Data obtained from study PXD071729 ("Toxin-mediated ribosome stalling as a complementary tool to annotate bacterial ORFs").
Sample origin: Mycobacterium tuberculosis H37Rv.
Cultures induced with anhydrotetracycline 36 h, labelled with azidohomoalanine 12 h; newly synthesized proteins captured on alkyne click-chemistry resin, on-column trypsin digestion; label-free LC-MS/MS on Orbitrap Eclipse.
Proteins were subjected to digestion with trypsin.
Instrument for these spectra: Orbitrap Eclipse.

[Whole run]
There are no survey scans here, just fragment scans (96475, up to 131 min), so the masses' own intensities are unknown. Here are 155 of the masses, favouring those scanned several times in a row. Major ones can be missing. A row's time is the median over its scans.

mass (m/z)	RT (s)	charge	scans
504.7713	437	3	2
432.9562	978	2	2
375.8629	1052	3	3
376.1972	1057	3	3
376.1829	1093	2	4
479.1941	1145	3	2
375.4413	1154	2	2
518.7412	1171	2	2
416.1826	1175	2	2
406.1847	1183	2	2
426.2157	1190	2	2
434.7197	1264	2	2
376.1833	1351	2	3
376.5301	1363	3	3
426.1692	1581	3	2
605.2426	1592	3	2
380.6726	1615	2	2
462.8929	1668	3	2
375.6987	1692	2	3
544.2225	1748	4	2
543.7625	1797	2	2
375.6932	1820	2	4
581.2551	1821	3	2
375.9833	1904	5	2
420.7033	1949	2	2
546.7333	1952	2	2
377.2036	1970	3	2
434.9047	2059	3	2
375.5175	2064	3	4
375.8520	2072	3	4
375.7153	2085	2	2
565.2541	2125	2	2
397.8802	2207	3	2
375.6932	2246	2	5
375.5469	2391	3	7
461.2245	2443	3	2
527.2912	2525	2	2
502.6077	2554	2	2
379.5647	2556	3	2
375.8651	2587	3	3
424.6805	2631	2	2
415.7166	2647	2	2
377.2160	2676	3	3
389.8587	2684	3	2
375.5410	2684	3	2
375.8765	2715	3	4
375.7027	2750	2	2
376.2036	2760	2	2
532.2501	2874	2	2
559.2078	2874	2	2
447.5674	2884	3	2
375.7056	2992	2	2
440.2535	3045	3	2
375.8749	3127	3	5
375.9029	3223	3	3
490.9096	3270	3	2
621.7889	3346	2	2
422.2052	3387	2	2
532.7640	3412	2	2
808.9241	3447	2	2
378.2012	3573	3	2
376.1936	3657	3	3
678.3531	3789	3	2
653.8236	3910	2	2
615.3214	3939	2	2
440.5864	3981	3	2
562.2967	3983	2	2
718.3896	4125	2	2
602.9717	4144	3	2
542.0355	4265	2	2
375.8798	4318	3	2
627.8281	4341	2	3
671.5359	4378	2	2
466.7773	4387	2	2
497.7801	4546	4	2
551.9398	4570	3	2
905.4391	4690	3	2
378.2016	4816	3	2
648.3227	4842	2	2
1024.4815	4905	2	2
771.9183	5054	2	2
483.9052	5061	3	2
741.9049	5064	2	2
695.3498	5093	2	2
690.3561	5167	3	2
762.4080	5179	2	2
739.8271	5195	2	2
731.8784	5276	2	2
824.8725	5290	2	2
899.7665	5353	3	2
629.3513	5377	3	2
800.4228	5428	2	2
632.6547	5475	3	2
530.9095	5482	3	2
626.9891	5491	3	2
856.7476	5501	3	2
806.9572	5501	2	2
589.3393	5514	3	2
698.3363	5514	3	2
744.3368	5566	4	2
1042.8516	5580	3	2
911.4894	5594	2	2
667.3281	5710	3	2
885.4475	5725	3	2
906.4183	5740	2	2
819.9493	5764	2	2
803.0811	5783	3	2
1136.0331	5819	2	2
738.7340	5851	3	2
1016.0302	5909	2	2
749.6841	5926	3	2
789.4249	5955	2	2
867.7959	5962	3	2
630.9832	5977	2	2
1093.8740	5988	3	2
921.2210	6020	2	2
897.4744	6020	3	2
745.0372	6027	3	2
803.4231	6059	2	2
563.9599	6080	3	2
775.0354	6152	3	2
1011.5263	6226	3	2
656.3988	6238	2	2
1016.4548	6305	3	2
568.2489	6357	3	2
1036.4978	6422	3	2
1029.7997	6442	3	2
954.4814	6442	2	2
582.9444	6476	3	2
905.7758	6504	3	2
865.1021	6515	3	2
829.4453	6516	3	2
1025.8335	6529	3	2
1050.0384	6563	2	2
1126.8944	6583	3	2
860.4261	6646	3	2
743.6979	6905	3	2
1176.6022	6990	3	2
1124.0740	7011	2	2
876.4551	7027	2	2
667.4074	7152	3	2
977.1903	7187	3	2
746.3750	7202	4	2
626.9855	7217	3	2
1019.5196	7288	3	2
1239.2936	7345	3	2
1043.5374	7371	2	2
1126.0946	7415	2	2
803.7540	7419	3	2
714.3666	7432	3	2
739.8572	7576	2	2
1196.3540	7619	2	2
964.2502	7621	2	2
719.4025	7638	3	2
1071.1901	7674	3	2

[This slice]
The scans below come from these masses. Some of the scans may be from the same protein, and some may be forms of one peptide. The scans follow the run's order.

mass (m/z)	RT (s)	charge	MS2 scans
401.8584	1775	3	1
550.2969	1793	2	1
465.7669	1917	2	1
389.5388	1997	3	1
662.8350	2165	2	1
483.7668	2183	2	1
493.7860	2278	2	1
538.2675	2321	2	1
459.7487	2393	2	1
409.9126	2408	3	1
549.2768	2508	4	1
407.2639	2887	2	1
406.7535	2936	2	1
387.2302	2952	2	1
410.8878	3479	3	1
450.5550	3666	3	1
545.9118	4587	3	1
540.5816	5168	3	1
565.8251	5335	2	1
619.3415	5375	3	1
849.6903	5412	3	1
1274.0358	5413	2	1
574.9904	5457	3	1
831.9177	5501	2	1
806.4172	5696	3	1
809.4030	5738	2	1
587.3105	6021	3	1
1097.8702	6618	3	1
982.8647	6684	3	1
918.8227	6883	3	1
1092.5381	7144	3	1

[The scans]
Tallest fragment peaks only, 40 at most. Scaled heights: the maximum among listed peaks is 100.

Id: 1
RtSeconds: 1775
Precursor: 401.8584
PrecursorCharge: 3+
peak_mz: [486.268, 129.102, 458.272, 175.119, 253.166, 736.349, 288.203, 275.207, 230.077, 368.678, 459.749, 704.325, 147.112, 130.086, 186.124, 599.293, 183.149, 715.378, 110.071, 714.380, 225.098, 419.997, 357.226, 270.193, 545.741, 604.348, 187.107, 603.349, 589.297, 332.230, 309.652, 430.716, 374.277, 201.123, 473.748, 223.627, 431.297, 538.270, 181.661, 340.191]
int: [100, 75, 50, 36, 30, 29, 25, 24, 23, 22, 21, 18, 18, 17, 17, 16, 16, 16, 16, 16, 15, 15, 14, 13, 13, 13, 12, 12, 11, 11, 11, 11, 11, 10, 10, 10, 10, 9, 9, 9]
Peptide: IDDIEGDRDR - 90%
Source protein: Uncharacterized protein Rv1278 (Rv1278, P9WM41)
Explained peaks: y1 (175.119); y9^2+ (545.741); y5^2+ (309.652); y7^2+ (430.716); a2 (201.123); y3^2+ (223.627)
Likely interfering peptide: LRSEIDNVKK [z=3] - y1 (147.112); b2 (270.193); y2 (275.207); b3 (357.226); y3 (374.277); b4 (486.268); y5 (603.349); b6 (714.380)

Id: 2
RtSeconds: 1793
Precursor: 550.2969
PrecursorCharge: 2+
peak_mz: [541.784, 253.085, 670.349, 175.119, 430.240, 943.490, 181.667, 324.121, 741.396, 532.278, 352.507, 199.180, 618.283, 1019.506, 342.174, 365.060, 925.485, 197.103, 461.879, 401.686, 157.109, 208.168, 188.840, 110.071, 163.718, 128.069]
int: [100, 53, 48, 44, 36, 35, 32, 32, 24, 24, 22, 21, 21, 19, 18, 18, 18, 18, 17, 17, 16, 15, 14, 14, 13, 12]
Peptide: RGEVVEAPSR - 90%
Source protein: Probable transcriptional regulator (Rv1534, O08377)
Explained peaks: parent-NH3^2+ (541.784); b6 (670.349); y1 (175.119); y4 (430.240); y9 (943.490); b7 (741.396); y3-NH3 (342.174); b9 (925.485); b2-NH3 (197.103); y1-H2O (157.109)

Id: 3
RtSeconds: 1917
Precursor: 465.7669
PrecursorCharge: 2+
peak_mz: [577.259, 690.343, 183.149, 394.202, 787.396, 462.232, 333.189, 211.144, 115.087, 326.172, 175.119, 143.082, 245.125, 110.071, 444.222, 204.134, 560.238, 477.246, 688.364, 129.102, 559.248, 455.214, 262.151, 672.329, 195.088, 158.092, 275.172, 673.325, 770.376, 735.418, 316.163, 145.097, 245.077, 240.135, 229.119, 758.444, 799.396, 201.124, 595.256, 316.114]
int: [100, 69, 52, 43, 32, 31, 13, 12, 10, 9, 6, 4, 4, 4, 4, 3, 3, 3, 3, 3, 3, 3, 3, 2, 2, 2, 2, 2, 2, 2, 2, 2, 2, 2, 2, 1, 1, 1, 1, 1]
Peptide: TAAVVAAEAK - 60%; else ATRRAEAR - 10%; else other - 30%
Source protein: Uncharacterized protein Rv1278 (Rv1278, P9WM41), if the peptide is right
Explained peaks (top candidate): y1-H2O (129.102); a2 (145.097); y8 (758.444); y2-NH3 (201.124)

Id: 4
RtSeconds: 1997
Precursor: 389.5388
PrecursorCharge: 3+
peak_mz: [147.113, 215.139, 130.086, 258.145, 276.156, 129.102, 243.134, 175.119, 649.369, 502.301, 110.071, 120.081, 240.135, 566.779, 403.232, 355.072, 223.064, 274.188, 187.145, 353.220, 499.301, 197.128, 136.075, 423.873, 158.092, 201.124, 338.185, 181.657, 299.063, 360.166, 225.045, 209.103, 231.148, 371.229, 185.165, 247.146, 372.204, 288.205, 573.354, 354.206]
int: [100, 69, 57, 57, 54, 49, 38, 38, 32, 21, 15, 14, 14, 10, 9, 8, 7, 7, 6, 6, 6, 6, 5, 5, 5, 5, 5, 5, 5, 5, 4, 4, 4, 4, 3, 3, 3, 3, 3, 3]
Peptide: unidentified

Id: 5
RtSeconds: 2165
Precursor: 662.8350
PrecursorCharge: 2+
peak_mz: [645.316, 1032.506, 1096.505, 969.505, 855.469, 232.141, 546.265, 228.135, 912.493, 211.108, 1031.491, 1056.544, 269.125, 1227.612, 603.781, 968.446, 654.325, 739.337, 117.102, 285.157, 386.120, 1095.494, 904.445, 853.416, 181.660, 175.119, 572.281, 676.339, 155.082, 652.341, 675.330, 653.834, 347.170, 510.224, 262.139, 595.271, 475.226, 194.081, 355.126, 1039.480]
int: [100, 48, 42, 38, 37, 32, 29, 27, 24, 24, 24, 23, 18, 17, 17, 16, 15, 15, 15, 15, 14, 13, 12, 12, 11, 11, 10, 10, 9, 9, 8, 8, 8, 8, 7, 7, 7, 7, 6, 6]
Peptide: PGNSGGPIVAQDGR - 99%
Source protein: Serine protease (Rv1043c, P96358)
Explained peaks: y10 (969.505); y8 (855.469); y2 (232.141); y5 (546.265); y9 (912.493); y11 (1056.544); b3 (269.125); y13 (1227.612); parent-NH3^2+ (654.325); y1 (175.119); b2 (155.082); parent-H2O^2+ (653.834); y3 (347.170); y4 (475.226)

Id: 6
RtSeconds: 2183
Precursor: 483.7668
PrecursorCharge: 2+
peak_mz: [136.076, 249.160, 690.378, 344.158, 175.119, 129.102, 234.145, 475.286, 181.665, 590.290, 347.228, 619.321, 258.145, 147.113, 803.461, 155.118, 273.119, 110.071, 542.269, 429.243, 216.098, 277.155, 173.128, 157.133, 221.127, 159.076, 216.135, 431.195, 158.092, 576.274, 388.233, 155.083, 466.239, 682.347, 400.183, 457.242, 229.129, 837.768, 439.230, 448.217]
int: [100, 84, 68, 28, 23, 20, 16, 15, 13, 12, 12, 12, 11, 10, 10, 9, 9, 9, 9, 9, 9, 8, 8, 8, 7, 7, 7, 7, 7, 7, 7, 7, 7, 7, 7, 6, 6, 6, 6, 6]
Peptide: YISQGAISK - 99%
Source protein: Serine protease (Rv1043c, P96358)
Explained peaks: immonium Y (136.076); a2 (249.160); y7 (690.378); internal SQGA (344.158); y1-H2O (129.102); y2 (234.145); y5 (475.286); y3 (347.228); y1 (147.113); y8 (803.461); internal SQG (273.119); internal SQ (216.098); b2 (277.155); y2-H2O (216.135)

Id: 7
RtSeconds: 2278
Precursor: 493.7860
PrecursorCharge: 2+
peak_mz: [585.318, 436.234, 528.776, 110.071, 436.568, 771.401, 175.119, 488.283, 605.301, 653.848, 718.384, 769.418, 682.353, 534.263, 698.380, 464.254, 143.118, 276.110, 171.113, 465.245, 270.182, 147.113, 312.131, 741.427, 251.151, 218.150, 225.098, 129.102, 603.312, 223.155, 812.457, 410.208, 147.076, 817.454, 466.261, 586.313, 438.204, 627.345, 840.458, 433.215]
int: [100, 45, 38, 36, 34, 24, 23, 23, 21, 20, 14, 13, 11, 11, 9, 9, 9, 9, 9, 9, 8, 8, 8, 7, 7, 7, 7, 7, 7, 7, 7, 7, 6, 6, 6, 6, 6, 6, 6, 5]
Peptide: RDEILAAAK - 90%
Source protein: Probable transcriptional regulator (Rv1534, O08377)
Explained peaks: b7 (769.418); b6 (698.380); y1 (147.113); a7 (741.427); y2 (218.150); y1-H2O (129.102); y8-H2O (812.457); b5 (627.345); b8 (840.458)
Likely interfering peptide: AVVIATGGSGR [z=2] - b2 (171.113); y1 (175.119); b3 (270.182); y5 (433.215); y6 (534.263); y7 (605.301); y8 (718.384); y9 (817.454)

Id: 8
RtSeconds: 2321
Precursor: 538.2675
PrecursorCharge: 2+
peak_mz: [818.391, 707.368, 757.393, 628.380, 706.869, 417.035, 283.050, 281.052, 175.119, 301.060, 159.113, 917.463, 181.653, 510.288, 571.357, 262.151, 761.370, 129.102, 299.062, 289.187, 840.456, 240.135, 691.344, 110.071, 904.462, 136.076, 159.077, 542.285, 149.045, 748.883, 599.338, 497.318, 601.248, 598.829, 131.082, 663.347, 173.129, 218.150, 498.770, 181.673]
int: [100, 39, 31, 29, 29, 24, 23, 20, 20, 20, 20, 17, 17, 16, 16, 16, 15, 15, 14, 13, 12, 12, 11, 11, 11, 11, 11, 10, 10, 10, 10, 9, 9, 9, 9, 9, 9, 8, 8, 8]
Peptide: ASVGDDELAAK - 99%
Source protein: Uncharacterized protein Rv1278 (Rv1278, P9WM41)
Explained peaks: y8 (818.391); y9 (917.463); y7 (761.370); y1-H2O (129.102); y3 (289.187); b3-H2O (240.135); b2 (159.077); a2 (131.082); y2 (218.150)

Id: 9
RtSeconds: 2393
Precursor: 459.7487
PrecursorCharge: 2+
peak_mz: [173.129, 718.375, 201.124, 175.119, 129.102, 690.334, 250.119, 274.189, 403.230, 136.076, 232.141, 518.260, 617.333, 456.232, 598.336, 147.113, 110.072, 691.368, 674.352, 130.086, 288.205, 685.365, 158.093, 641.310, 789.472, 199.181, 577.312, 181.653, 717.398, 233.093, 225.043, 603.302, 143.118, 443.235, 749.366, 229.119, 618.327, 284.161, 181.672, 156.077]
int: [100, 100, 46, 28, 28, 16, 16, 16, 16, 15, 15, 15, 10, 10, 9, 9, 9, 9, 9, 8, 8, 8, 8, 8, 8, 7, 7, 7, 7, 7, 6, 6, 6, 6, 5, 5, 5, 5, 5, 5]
Peptide: TVTVDEVR - 99%
Source protein: Octanoyltransferase (lipB, P9WK83)
Explained peaks: a2 (173.129); y6 (718.375); b2 (201.124); y1 (175.119); y2 (274.189); y3 (403.230); y4 (518.260); y5 (617.333); y1-NH3 (158.093); internal EV (229.119); b3-H2O (284.161)

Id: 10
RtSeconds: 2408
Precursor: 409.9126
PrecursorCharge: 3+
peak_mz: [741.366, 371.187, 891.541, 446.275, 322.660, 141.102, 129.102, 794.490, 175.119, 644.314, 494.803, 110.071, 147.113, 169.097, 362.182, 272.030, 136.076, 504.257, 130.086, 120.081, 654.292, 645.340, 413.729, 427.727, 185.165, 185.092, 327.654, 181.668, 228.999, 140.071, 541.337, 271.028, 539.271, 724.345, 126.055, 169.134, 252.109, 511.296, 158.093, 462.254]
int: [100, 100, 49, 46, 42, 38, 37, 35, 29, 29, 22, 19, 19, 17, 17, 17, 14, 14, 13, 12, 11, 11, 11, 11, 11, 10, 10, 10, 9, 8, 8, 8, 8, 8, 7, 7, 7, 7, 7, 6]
Peptide: APAPPPRPPTVK - 99%
Source protein: Carboxypeptidase Rv3627c (Rv3627c, O06380)
Explained peaks: y8 (891.541); y8^2+ (446.275); a2 (141.102); y1-H2O (129.102); y7 (794.490); y9^2+ (494.803); y1 (147.113); b2 (169.097); y1-NH3 (130.086); y5 (541.337)

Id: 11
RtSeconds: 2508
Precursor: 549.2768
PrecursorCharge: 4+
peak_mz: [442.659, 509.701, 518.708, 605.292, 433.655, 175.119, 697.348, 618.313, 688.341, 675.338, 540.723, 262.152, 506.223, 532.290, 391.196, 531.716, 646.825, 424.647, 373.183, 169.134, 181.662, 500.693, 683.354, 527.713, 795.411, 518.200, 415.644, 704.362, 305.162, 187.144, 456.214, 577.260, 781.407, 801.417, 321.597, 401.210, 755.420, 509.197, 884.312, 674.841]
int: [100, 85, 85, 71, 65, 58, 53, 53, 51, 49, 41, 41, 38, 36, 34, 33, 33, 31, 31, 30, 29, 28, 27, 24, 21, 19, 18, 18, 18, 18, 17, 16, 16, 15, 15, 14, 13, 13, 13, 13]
Peptide: RTETHERPIDGTPVVDTDR - 90%
Source protein: Octanoyltransferase (lipB, P9WK83)
Explained peaks: y5 (605.292); y1 (175.119); b12^2+ (697.348); b10^2+ (618.313); b12-H2O^2+ (688.341); y4 (506.223); y3 (391.196); b11^2+ (646.825); y3-H2O (373.183); b14^2+ (795.411); y6 (704.362); y7 (801.417); y7^2+ (401.210)

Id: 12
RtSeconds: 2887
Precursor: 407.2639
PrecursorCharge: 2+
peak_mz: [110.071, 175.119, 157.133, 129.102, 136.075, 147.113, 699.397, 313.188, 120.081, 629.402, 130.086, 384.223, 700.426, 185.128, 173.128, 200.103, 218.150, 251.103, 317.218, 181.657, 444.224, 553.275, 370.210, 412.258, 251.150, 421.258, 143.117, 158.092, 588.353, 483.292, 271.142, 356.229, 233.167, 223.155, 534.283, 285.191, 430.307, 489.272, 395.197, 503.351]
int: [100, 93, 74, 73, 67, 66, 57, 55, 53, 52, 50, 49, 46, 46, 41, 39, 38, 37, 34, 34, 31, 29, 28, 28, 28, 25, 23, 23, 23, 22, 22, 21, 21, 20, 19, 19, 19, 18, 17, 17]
Peptide: LAGAALVAK - 99%
Source protein: Uncharacterized protein Rv1278 (Rv1278, P9WM41)
Explained peaks: a2 (157.133); y1-H2O (129.102); y1 (147.113); b4 (313.188); y7 (629.402); y1-NH3 (130.086); b5 (384.223); y8 (700.426); b2 (185.128); internal AGA (200.103); y2 (218.150); y3 (317.218); internal AGAA (271.142); a5 (356.229); a4 (285.191); y4 (430.307)

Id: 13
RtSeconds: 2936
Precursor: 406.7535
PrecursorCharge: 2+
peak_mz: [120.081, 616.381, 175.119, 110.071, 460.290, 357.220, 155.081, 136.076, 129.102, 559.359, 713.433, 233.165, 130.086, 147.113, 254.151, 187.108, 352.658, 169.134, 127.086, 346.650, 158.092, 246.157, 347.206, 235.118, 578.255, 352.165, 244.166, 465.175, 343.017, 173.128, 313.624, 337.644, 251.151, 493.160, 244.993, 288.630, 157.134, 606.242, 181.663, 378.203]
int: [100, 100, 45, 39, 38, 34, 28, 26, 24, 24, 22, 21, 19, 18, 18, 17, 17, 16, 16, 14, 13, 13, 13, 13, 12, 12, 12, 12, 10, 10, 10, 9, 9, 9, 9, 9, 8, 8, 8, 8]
Peptide: VPGVLTAR - 99%
Source protein: Uncharacterized protein Rv1278 (Rv1278, P9WM41)
Explained peaks: y6 (616.381); y1 (175.119); y4 (460.290); y7^2+ (357.220); y5 (559.359); y7 (713.433); b3 (254.151); a2 (169.134); y1-NH3 (158.092); y2 (246.157); y3 (347.206)

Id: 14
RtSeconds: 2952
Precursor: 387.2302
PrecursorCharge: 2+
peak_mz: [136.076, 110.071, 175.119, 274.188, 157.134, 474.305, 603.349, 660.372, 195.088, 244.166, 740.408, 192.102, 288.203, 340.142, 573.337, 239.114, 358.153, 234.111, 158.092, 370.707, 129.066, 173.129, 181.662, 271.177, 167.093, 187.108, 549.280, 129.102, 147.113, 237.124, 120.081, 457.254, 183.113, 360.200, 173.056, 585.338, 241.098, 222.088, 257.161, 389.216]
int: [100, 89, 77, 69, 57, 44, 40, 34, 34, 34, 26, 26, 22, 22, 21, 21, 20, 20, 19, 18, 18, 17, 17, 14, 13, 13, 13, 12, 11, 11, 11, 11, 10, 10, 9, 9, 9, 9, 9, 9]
Peptide: LSAIDVR - 99%
Source protein: Octanoyltransferase (lipB, P9WK83)
Explained peaks: y1 (175.119); y2 (274.188); y6 (660.372); a3 (244.166); y5 (573.337); y1-NH3 (158.092); a2 (173.129); b2-H2O (183.113); y2-NH3 (257.161); y3 (389.216)

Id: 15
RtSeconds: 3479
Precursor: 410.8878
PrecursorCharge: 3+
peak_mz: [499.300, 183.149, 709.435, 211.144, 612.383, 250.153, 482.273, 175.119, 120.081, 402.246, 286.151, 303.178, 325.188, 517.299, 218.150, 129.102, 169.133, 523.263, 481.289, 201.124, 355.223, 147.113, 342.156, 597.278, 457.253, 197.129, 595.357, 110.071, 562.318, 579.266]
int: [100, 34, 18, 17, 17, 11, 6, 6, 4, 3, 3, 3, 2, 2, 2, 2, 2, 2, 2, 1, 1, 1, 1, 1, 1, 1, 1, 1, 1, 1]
Peptide: GFHATTVADIAK - 90%
Source protein: Probable transcriptional regulator (Rv1534, O08377)
Explained peaks: immonium F (120.081); y5 (517.299); y2 (218.150); y1-H2O (129.102); y2-NH3 (201.124); y1 (147.113); b3 (342.156); b6-H2O (597.278); immonium H (110.071)
Likely interfering peptide: LPIPVQR [z=2] - y1 (175.119); b2 (211.144); y2 (303.178); y3 (402.246); y4 (499.300); y5 (612.383); y6 (709.435)

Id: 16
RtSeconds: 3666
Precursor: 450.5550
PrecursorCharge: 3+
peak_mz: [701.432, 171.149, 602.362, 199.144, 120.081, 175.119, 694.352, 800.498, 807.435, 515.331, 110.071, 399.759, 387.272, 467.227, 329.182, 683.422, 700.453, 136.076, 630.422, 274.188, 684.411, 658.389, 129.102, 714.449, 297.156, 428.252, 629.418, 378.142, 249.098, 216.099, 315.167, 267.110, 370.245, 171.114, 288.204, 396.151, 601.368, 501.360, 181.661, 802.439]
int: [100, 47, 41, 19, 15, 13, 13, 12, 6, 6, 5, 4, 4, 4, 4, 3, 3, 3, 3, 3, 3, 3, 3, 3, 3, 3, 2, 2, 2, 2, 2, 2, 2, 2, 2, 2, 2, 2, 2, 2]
Peptide: FEEHLGGIYER - 90%
Source protein: Probable transcriptional regulator (Rv1534, O08377)
Explained peaks: immonium F (120.081); y1 (175.119); y6 (694.352); y7 (807.435); immonium H (110.071); y3 (467.227); immonium Y (136.076)
Likely interfering peptide: VVVSQLVR [z=2] - b2 (199.144); y2 (274.188); y3 (387.272); y4 (515.331); y5 (602.362); y6 (701.432); y7 (800.498)

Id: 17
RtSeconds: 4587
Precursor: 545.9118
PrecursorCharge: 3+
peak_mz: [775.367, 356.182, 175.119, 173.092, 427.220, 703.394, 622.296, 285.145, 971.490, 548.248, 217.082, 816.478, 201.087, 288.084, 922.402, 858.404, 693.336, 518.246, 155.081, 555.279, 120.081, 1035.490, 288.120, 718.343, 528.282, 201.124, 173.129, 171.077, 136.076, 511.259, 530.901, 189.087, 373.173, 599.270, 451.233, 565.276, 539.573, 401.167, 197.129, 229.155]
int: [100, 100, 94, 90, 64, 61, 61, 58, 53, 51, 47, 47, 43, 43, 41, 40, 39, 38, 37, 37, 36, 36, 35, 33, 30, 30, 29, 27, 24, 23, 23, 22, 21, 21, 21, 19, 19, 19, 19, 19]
Peptide: AEDDGILM[Oxidation]GYGWHR - 99%
Source protein: Carotenoid cleavage oxygenase (Rv0654, P9WPR5)
Explained peaks: y6 (775.367); y1 (175.119); a2 (173.092); y8-CH4SO (971.490); b2 (201.087); internal DDG (288.084); y7 (922.402); y7-CH4SO (858.404); y8^2+ (518.246); y4 (555.279); y8 (1035.490); a3 (288.120); y5 (718.343); immonium Y (136.076); internal DDGI (401.167)

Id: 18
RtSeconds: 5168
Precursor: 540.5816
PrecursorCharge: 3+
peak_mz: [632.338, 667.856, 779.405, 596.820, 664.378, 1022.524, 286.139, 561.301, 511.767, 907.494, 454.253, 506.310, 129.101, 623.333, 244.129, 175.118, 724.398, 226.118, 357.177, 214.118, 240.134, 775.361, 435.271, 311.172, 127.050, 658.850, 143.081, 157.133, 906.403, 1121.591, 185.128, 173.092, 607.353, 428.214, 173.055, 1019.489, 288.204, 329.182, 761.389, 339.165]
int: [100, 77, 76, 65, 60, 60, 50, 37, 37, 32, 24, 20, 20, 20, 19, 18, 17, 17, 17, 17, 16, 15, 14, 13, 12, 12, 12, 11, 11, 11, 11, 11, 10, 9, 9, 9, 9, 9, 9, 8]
Compared with scan 17, the neutral mass is about 15.99 Da lighter. Shared peaks include that scan's y1 and y6. Moved by the same mass: scan 17's y7 to 906.403, y8 to 1019.489.
Peptide: AEDDGILMGYGWHR - 90%
Source protein: Carotenoid cleavage oxygenase (Rv0654, P9WPR5)
Explained peaks: y1 (175.118); y6 (775.361); y7 (906.403); a2 (173.092); y8 (1019.489)
Likely interfering peptide: GDLAAAVDKDGTAFLR [z=3] - b2 (173.055); b3 (286.139); y2 (288.204); b4 (357.177); b5 (428.214); y3 (435.271); y4 (506.310); y5 (607.353); y6 (664.378); y7 (779.405); y8 (907.494); y9 (1022.524); y10 (1121.591)

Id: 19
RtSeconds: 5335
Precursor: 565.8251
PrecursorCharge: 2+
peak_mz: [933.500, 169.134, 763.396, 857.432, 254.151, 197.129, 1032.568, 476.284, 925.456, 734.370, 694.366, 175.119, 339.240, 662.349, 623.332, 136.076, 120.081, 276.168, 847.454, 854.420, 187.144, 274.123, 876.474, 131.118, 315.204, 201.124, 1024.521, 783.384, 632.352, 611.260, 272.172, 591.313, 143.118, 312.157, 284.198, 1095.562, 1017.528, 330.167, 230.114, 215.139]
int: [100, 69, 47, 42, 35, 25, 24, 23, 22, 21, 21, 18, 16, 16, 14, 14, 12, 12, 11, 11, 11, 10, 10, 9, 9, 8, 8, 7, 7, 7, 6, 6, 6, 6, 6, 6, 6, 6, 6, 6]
Peptide: LGLLTEIDTR - 90%
Source protein: Uncharacterized protein Rv1278 (Rv1278, P9WM41)
Explained peaks: y6 (734.370); y1 (175.119); y2 (276.168); y7 (847.454); a2 (143.118); b3 (284.198)
Likely interfering peptide: LTDLSAAVAAAEHMPAK [z=3] - b2 (215.139); y3 (315.204); b3 (330.167); y7 (783.384); y8 (854.420); y9 (925.456); y10 (1024.521); y11 (1095.562)

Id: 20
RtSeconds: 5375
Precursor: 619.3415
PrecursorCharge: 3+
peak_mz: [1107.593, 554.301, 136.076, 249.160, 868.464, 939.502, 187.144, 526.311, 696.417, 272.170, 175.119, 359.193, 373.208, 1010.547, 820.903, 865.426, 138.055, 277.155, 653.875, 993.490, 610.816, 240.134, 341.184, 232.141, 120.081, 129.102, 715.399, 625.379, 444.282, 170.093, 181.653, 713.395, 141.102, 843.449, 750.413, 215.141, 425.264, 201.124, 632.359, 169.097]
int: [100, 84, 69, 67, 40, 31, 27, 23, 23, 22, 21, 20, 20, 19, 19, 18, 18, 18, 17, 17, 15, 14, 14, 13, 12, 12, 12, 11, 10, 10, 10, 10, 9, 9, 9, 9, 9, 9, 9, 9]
Peptide: YLSTLGLPAAGDAVTLHR picked at isotope +1 - 99%
Source protein: Serine protease (Rv1043c, P96358)
Explained peaks: y11 (1107.593); y11^2+ (554.301); immonium Y (136.076); a2 (249.160); y8 (868.464); y9 (939.502); internal TL-CO (187.144); y4 (526.311); y6 (696.417); y1 (175.119); internal STLG (359.193); y10 (1010.547); b2 (277.155); internal PAA (240.134); y5 (625.379); internal PA-CO (141.102); internal TL (215.141); y3 (425.264); internal LS (201.124); internal PA (169.097)

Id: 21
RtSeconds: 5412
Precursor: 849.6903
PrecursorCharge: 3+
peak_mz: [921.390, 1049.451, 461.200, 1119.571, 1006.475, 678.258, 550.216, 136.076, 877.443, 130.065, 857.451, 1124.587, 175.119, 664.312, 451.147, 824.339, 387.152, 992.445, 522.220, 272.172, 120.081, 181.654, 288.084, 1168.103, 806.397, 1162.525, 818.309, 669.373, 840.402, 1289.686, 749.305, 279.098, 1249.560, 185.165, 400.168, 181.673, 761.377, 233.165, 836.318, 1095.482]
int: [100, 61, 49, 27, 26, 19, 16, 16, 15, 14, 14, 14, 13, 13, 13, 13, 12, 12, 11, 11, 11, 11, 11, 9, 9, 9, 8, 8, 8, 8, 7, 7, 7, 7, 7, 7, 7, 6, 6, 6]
Peptide: YDGDVPGMNYDASLGAPC[Carbamidomethyl]SSWER - 99%
Source protein: Conserved protein (Rv1891, O07741)
Explained peaks: y7 (921.390); y9 (1049.451); y7^2+ (461.200); internal PGMNYD (678.258); b5 (550.216); immonium Y (136.076); y1 (175.119); y5 (664.312); b4 (451.147); y6 (824.339); internal DGDV (387.152); a5 (522.220); internal DGD (288.084); y10 (1162.525); b2 (279.098); y11 (1249.560); internal PGMN (400.168)

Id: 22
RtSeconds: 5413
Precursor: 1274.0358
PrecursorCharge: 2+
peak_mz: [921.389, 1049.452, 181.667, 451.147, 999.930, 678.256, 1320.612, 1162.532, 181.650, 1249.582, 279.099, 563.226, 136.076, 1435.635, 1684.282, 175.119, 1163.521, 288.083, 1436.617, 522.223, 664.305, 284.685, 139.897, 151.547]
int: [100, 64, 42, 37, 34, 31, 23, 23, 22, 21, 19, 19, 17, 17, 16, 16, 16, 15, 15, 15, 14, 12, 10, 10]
The same neutral mass as scan 21, at another charge and at about the same time. The peaks in common include scan 21's b2, b4, y1, y5, y7, y9, y10 and y11.
Peptide: YDGDVPGMNYDASLGAPC[Carbamidomethyl]SSWER - 90%
Source protein: Conserved protein (Rv1891, O07741)
Explained peaks: y7 (921.389); y9 (1049.452); b4 (451.147); internal PGMNYD (678.256); y12 (1320.612); y10 (1162.532); y11 (1249.582); b2 (279.099); internal PGMNY (563.226); immonium Y (136.076); y13 (1435.635); y1 (175.119); internal DGD (288.083); y5 (664.305)

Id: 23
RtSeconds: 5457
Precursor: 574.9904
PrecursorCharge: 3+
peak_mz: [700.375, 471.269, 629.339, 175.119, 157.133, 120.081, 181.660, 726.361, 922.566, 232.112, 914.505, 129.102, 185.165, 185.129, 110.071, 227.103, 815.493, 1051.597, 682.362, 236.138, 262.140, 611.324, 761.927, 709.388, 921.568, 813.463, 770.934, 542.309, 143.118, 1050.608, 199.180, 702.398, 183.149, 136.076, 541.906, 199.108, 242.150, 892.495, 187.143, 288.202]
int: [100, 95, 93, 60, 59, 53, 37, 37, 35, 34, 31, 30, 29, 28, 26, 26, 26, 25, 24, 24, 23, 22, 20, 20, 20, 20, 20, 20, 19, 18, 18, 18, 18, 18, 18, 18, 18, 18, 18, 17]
Peptide: ALGLDPAAVTIASAPAGAR picked at isotope +1 - 99%
Source protein: Carboxypeptidase Rv3627c (Rv3627c, O06380)
Explained peaks: y8 (700.375); y5 (471.269); y7 (629.339); y1 (175.119); a2 (157.133); y10 (914.505); b2 (185.129); y8-H2O (682.362); y5^2+ (236.138); y7-H2O (611.324); b8 (709.388); y9 (813.463); y6 (542.309); b3 (242.150)

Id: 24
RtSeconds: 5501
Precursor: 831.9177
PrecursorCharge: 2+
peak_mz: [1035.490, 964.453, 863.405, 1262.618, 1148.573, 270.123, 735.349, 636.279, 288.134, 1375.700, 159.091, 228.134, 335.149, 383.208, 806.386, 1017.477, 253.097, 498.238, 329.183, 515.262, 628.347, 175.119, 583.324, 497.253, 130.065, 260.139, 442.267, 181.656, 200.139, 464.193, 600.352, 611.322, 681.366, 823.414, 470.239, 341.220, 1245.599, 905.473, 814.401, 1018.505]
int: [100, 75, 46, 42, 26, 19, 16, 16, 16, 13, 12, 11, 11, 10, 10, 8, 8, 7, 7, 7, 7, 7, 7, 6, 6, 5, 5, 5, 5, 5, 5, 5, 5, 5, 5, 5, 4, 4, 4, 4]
Peptide: WTINLATGAVTAEC[Carbamidomethyl]R - 99%
Source protein: Carotenoid cleavage oxygenase (Rv0654, P9WPR5)
Explained peaks: y10 (1035.490); y9 (964.453); y8 (863.405); y12 (1262.618); y11 (1148.573); b2-H2O (270.123); y6 (735.349); y5 (636.279); b2 (288.134); y13 (1375.700); immonium W (159.091); internal IN (228.134); y2 (335.149); b3-H2O (383.208); y7 (806.386); y10-H2O (1017.477); b4-NH3 (498.238); internal TIN (329.183); b4 (515.262); b5 (628.347); y1 (175.119); b4-H2O (497.253); a2 (260.139); internal TINL (442.267); internal IN-CO (200.139); y3 (464.193); a5 (600.352); b5-NH3 (611.322); b6-H2O (681.366); internal INL (341.220); y12-NH3 (1245.599)

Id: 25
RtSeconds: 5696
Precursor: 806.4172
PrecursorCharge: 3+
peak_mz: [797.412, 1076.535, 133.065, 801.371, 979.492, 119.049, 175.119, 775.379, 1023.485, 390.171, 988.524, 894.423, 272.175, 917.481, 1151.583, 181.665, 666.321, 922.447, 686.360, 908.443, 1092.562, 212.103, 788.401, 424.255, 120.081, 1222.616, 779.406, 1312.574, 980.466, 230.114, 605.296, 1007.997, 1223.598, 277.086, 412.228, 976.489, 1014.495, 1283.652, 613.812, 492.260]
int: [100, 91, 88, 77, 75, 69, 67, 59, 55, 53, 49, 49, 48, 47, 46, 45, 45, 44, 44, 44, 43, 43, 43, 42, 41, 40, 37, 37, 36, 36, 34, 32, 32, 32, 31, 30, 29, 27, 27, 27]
Peptide: QVKPTNADVGSEVIAEISSGPYR - 90%
Source protein: Uncharacterized protein Rv1278 (Rv1278, P9WM41)
Explained peaks: y9 (979.492); y1 (175.119); y6 (666.321); y8 (908.443); y10 (1092.562); y7 (779.406); b12-NH3^2+ (605.296); b12^2+ (613.812); y4 (492.260)

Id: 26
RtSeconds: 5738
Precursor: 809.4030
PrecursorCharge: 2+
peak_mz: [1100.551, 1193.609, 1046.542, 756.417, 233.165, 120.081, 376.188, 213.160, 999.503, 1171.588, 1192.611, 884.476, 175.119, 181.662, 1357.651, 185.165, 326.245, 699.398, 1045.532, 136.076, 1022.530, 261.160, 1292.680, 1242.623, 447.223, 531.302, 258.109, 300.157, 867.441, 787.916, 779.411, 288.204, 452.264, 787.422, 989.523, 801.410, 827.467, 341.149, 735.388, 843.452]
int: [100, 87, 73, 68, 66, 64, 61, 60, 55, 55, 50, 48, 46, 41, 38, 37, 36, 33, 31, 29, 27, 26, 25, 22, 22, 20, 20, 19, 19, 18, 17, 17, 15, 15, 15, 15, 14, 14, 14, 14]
Peptide: FLDAATDQGPAGWLR - 99%
Source protein: Carboxypeptidase Rv3627c (Rv3627c, O06380)
Explained peaks: y10 (1100.551); y7 (756.417); a2 (233.165); immonium F (120.081); b3 (376.188); y9 (999.503); y11 (1171.588); y8 (884.476); y1 (175.119); y13 (1357.651); y6 (699.398); b2 (261.160); y12 (1242.623); b4 (447.223); y4 (531.302); internal DAA (258.109); internal LDA (300.157); y8-NH3 (867.441); y2 (288.204)

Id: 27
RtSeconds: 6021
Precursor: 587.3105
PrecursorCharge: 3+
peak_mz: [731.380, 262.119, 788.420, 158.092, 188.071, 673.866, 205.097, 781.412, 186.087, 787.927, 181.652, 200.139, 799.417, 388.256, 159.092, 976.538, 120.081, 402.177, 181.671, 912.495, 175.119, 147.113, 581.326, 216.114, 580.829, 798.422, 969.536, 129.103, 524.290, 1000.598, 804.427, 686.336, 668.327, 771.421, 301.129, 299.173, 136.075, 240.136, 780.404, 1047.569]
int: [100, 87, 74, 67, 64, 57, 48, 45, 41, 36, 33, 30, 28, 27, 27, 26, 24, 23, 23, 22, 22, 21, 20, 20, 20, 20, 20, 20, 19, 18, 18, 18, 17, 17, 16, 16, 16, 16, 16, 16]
Peptide: NAIDWLSRPFGDGALK - 99%
Source protein: NADPH-dependent FMN reductase-like domain-containing protein (Rv3054c, P95105)
Explained peaks: y13^2+ (731.380); a2 (158.092); y12^2+ (673.866); b2 (186.087); y14^2+ (787.927); y4 (388.256); immonium W (159.092); immonium F (120.081); y1 (147.113); y11^2+ M+1 (581.326); y11^2+ (580.829); y1-H2O (129.103); y10^2+ (524.290); y8 (804.427); b3 (299.173); y10 (1047.569)

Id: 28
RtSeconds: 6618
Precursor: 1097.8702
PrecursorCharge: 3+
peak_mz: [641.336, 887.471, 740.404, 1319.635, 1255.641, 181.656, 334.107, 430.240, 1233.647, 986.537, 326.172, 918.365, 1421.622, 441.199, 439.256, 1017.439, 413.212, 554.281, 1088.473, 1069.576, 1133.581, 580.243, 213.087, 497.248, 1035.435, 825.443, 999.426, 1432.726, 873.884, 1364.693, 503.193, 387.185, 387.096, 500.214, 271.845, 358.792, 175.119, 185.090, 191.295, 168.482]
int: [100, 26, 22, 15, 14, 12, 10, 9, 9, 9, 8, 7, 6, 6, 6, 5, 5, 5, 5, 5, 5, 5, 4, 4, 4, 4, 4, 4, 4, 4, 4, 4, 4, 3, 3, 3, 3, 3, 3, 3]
Peptide: QDC[Carbamidomethyl]VTGSSTVASLDPDLLIGEM[Oxidation]VFVPNPSAR - 90%
Source protein: Carotenoid cleavage oxygenase (Rv0654, P9WPR5)
Explained peaks: y6 (641.336); y8 (887.471); y7 (740.404); y12 (1319.635); y12-CH4SO (1255.641); internal GEM[Oxidation] (334.107); y4 (430.240); y9 (986.537); internal LDP (326.172); b9-H2O (918.365); b14 (1421.622); internal LDPD (441.199); internal PDLL (439.256); b10-H2O (1017.439); y4-NH3 (413.212); b11-H2O (1088.473); y10-CH4SO (1069.576); y10 (1133.581); internal DP (213.087); b10 (1035.435); y13 (1432.726); b4 (503.193); internal ASLD (387.185); b3-NH3 (387.096); y1 (175.119); internal PS (185.090)

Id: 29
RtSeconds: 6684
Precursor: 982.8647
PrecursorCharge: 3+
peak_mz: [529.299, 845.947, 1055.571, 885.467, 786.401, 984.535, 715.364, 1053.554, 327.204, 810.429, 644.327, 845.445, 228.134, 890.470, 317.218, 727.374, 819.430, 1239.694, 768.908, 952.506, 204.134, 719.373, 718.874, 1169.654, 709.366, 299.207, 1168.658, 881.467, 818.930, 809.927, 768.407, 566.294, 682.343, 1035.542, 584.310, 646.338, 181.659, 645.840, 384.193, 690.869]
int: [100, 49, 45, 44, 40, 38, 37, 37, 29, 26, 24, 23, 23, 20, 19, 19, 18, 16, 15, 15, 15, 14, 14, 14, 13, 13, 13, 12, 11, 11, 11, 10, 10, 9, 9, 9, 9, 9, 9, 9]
Peptide: AGVVPVADTAATPSAAGVTAALAVVAADPDLGK - 99%
Source protein: Carboxypeptidase Rv3627c (Rv3627c, O06380)
Explained peaks: y5 (529.299); y11 (1055.571); y9 (885.467); y8 (786.401); y10 (984.535); y7 (715.364); b12 (1053.554); b4 (327.204); b9 (810.429); y6 (644.327); b3 (228.134); y20-NH3^2+ (890.470); y3 (317.218); y13 (1239.694); b11 (952.506); y2 (204.134); y12 M+1 (1169.654); y3-H2O (299.207); y12 (1168.658); b10 (881.467); b12-H2O (1035.542)

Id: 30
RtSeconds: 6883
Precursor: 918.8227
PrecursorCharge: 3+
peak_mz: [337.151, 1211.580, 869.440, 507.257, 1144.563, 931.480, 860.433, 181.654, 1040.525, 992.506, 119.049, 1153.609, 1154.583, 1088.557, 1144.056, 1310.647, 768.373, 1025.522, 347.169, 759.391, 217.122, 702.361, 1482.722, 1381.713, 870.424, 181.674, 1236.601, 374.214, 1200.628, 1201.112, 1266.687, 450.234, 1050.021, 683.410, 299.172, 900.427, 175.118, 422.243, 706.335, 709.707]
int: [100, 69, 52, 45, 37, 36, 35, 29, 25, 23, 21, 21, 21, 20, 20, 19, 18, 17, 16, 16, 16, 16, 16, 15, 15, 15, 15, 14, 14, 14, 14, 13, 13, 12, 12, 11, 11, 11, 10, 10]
Peptide: IPEGITTEQALLLTDNLATGWAAAQR picked at isotope +1 - 90%
Source protein: Probable zinc-binding alcohol dehydrogenase Rv1895 (Rv1895, O07737)
Explained peaks: y9 (931.480); y8 (860.433); b10 (1040.525); b11 (1153.609); y7 (759.391); y6 (702.361); y3 (374.214); b12 (1266.687); internal NLA (299.172); y1 (175.118)

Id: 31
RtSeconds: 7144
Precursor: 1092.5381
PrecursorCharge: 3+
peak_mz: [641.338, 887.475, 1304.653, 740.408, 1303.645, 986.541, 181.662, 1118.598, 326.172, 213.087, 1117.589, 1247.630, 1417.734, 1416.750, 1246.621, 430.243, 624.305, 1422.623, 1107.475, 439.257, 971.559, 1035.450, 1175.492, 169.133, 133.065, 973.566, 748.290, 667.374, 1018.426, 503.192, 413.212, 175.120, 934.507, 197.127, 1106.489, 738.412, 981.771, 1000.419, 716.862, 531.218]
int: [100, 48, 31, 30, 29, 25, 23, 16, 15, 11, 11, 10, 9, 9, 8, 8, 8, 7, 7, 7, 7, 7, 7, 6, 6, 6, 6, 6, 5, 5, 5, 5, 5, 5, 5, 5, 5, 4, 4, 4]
Relative to scan 28, this peptide measures about 16.00 Da lighter. Recurring here: scan 28's b4, b10, y1, y4, y6, y7, y8 and y9. Shifted by that mass: scan 28's y10 to 1117.589, y12 to 1303.645, y13 to 1416.750.
Peptide: QDC[Carbamidomethyl]VTGSSTVASLDPDLLIGEMVFVPNPSAR - 90%
Source protein: Carotenoid cleavage oxygenase (Rv0654, P9WPR5)
Explained peaks: y6 (641.338); y8 (887.475); y12 M+1 (1304.653); y7 (740.408); y12 (1303.645); y9 (986.541); internal LDP (326.172); internal DP (213.087); y10 (1117.589); y11 M+1 (1247.630); y13 (1416.750); y11 (1246.621); y4 (430.243); y6-NH3 (624.305); internal PDLL (439.257); b10 (1035.450); b12-H2O (1175.492); b7 (748.290); b10-NH3 (1018.426); b4 (503.192); y4-NH3 (413.212); y1 (175.120); b11 (1106.489)

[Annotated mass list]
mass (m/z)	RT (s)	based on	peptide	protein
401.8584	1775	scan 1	IDDIEGDRDR	Rv1278
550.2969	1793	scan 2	RGEVVEAPSR	Probable transcriptional regulator (O08377)
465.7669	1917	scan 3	TAAVVAAEAK (uncertain)	Rv1278, if the peptide is right
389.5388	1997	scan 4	unknown	-
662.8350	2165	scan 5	PGNSGGPIVAQDGR	Serine protease (P96358)
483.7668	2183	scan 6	YISQGAISK	Serine protease (P96358)
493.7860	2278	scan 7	RDEILAAAK	Probable transcriptional regulator (O08377)
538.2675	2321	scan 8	ASVGDDELAAK	Rv1278
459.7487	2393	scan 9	TVTVDEVR	lipB
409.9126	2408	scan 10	APAPPPRPPTVK	Rv3627c
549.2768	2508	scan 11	RTETHERPIDGTPVVDTDR	lipB
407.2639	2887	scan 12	LAGAALVAK	Rv1278
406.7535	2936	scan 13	VPGVLTAR	Rv1278
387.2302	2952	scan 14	LSAIDVR	lipB
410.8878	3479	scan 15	GFHATTVADIAK	Probable transcriptional regulator (O08377)
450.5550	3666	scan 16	FEEHLGGIYER	Probable transcriptional regulator (O08377)
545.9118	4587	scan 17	AEDDGILM[Oxidation]GYGWHR	Rv0654
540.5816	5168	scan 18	AEDDGILMGYGWHR	Rv0654
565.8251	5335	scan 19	LGLLTEIDTR	Rv1278
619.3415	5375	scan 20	YLSTLGLPAAGDAVTLHR picked at isotope +1	Serine protease (P96358)
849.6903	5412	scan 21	YDGDVPGMNYDASLGAPC[Carbamidomethyl]SSWER	Conserved protein (O07741)
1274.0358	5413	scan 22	YDGDVPGMNYDASLGAPC[Carbamidomethyl]SSWER	Conserved protein (O07741)
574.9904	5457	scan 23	ALGLDPAAVTIASAPAGAR picked at isotope +1	Rv3627c
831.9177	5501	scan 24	WTINLATGAVTAEC[Carbamidomethyl]R	Rv0654
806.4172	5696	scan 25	QVKPTNADVGSEVIAEISSGPYR	Rv1278
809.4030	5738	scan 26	FLDAATDQGPAGWLR	Rv3627c
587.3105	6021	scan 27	NAIDWLSRPFGDGALK	NADPH-dependent FMN reductase-like domain-containing protein (P95105)
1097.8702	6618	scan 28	QDC[Carbamidomethyl]VTGSSTVASLDPDLLIGEM[Oxidation]VFVPNPSAR	Rv0654
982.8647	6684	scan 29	AGVVPVADTAATPSAAGVTAALAVVAADPDLGK	Rv3627c
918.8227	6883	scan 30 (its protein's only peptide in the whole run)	IPEGITTEQALLLTDNLATGWAAAQR picked at isotope +1	Rv1895 (rests on one peptide)
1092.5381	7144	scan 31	QDC[Carbamidomethyl]VTGSSTVASLDPDLLIGEMVFVPNPSAR	Rv0654

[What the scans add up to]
- Scans 1, 8, 12, 13, 19 and 25: 6 peptides of Uncharacterized protein Rv1278 (Rv1278, P9WM41). These scans cover residues 61-83, 289-298, 370-379, 455-462, 621-631 and 806-814 of its 875 residues. Scan 3 may belong here too.
- Scans 2, 7, 15 and 16: 4 peptides of Probable transcriptional regulator (Rv1534, O08377). These scans cover residues 21-29, 36-47, 133-143 and 158-167 of its 225 residues.
- Scans 5, 6 and 20: 3 peptides of Serine protease (Rv1043c, P96358). These scans cover residues 50-67, 94-102 and 276-289 of its 341 residues.
- Scans 9, 11 and 14: 3 peptides of Octanoyltransferase (lipB, P9WK83). These scans cover residues 9-15, 58-76 and 193-200 of its 230 residues.
- Scans 10, 23, 26 and 29: 4 peptides of Carboxypeptidase Rv3627c (Rv3627c, O06380). These scans cover residues 43-87, 256-274 and 392-406 of its 461 residues.
- Scans 17, 18, 24, 28 and 31: 3 peptides of Carotenoid cleavage oxygenase (Rv0654, P9WPR5). These scans cover residues 358-372 and 418-462 of its 501 residues.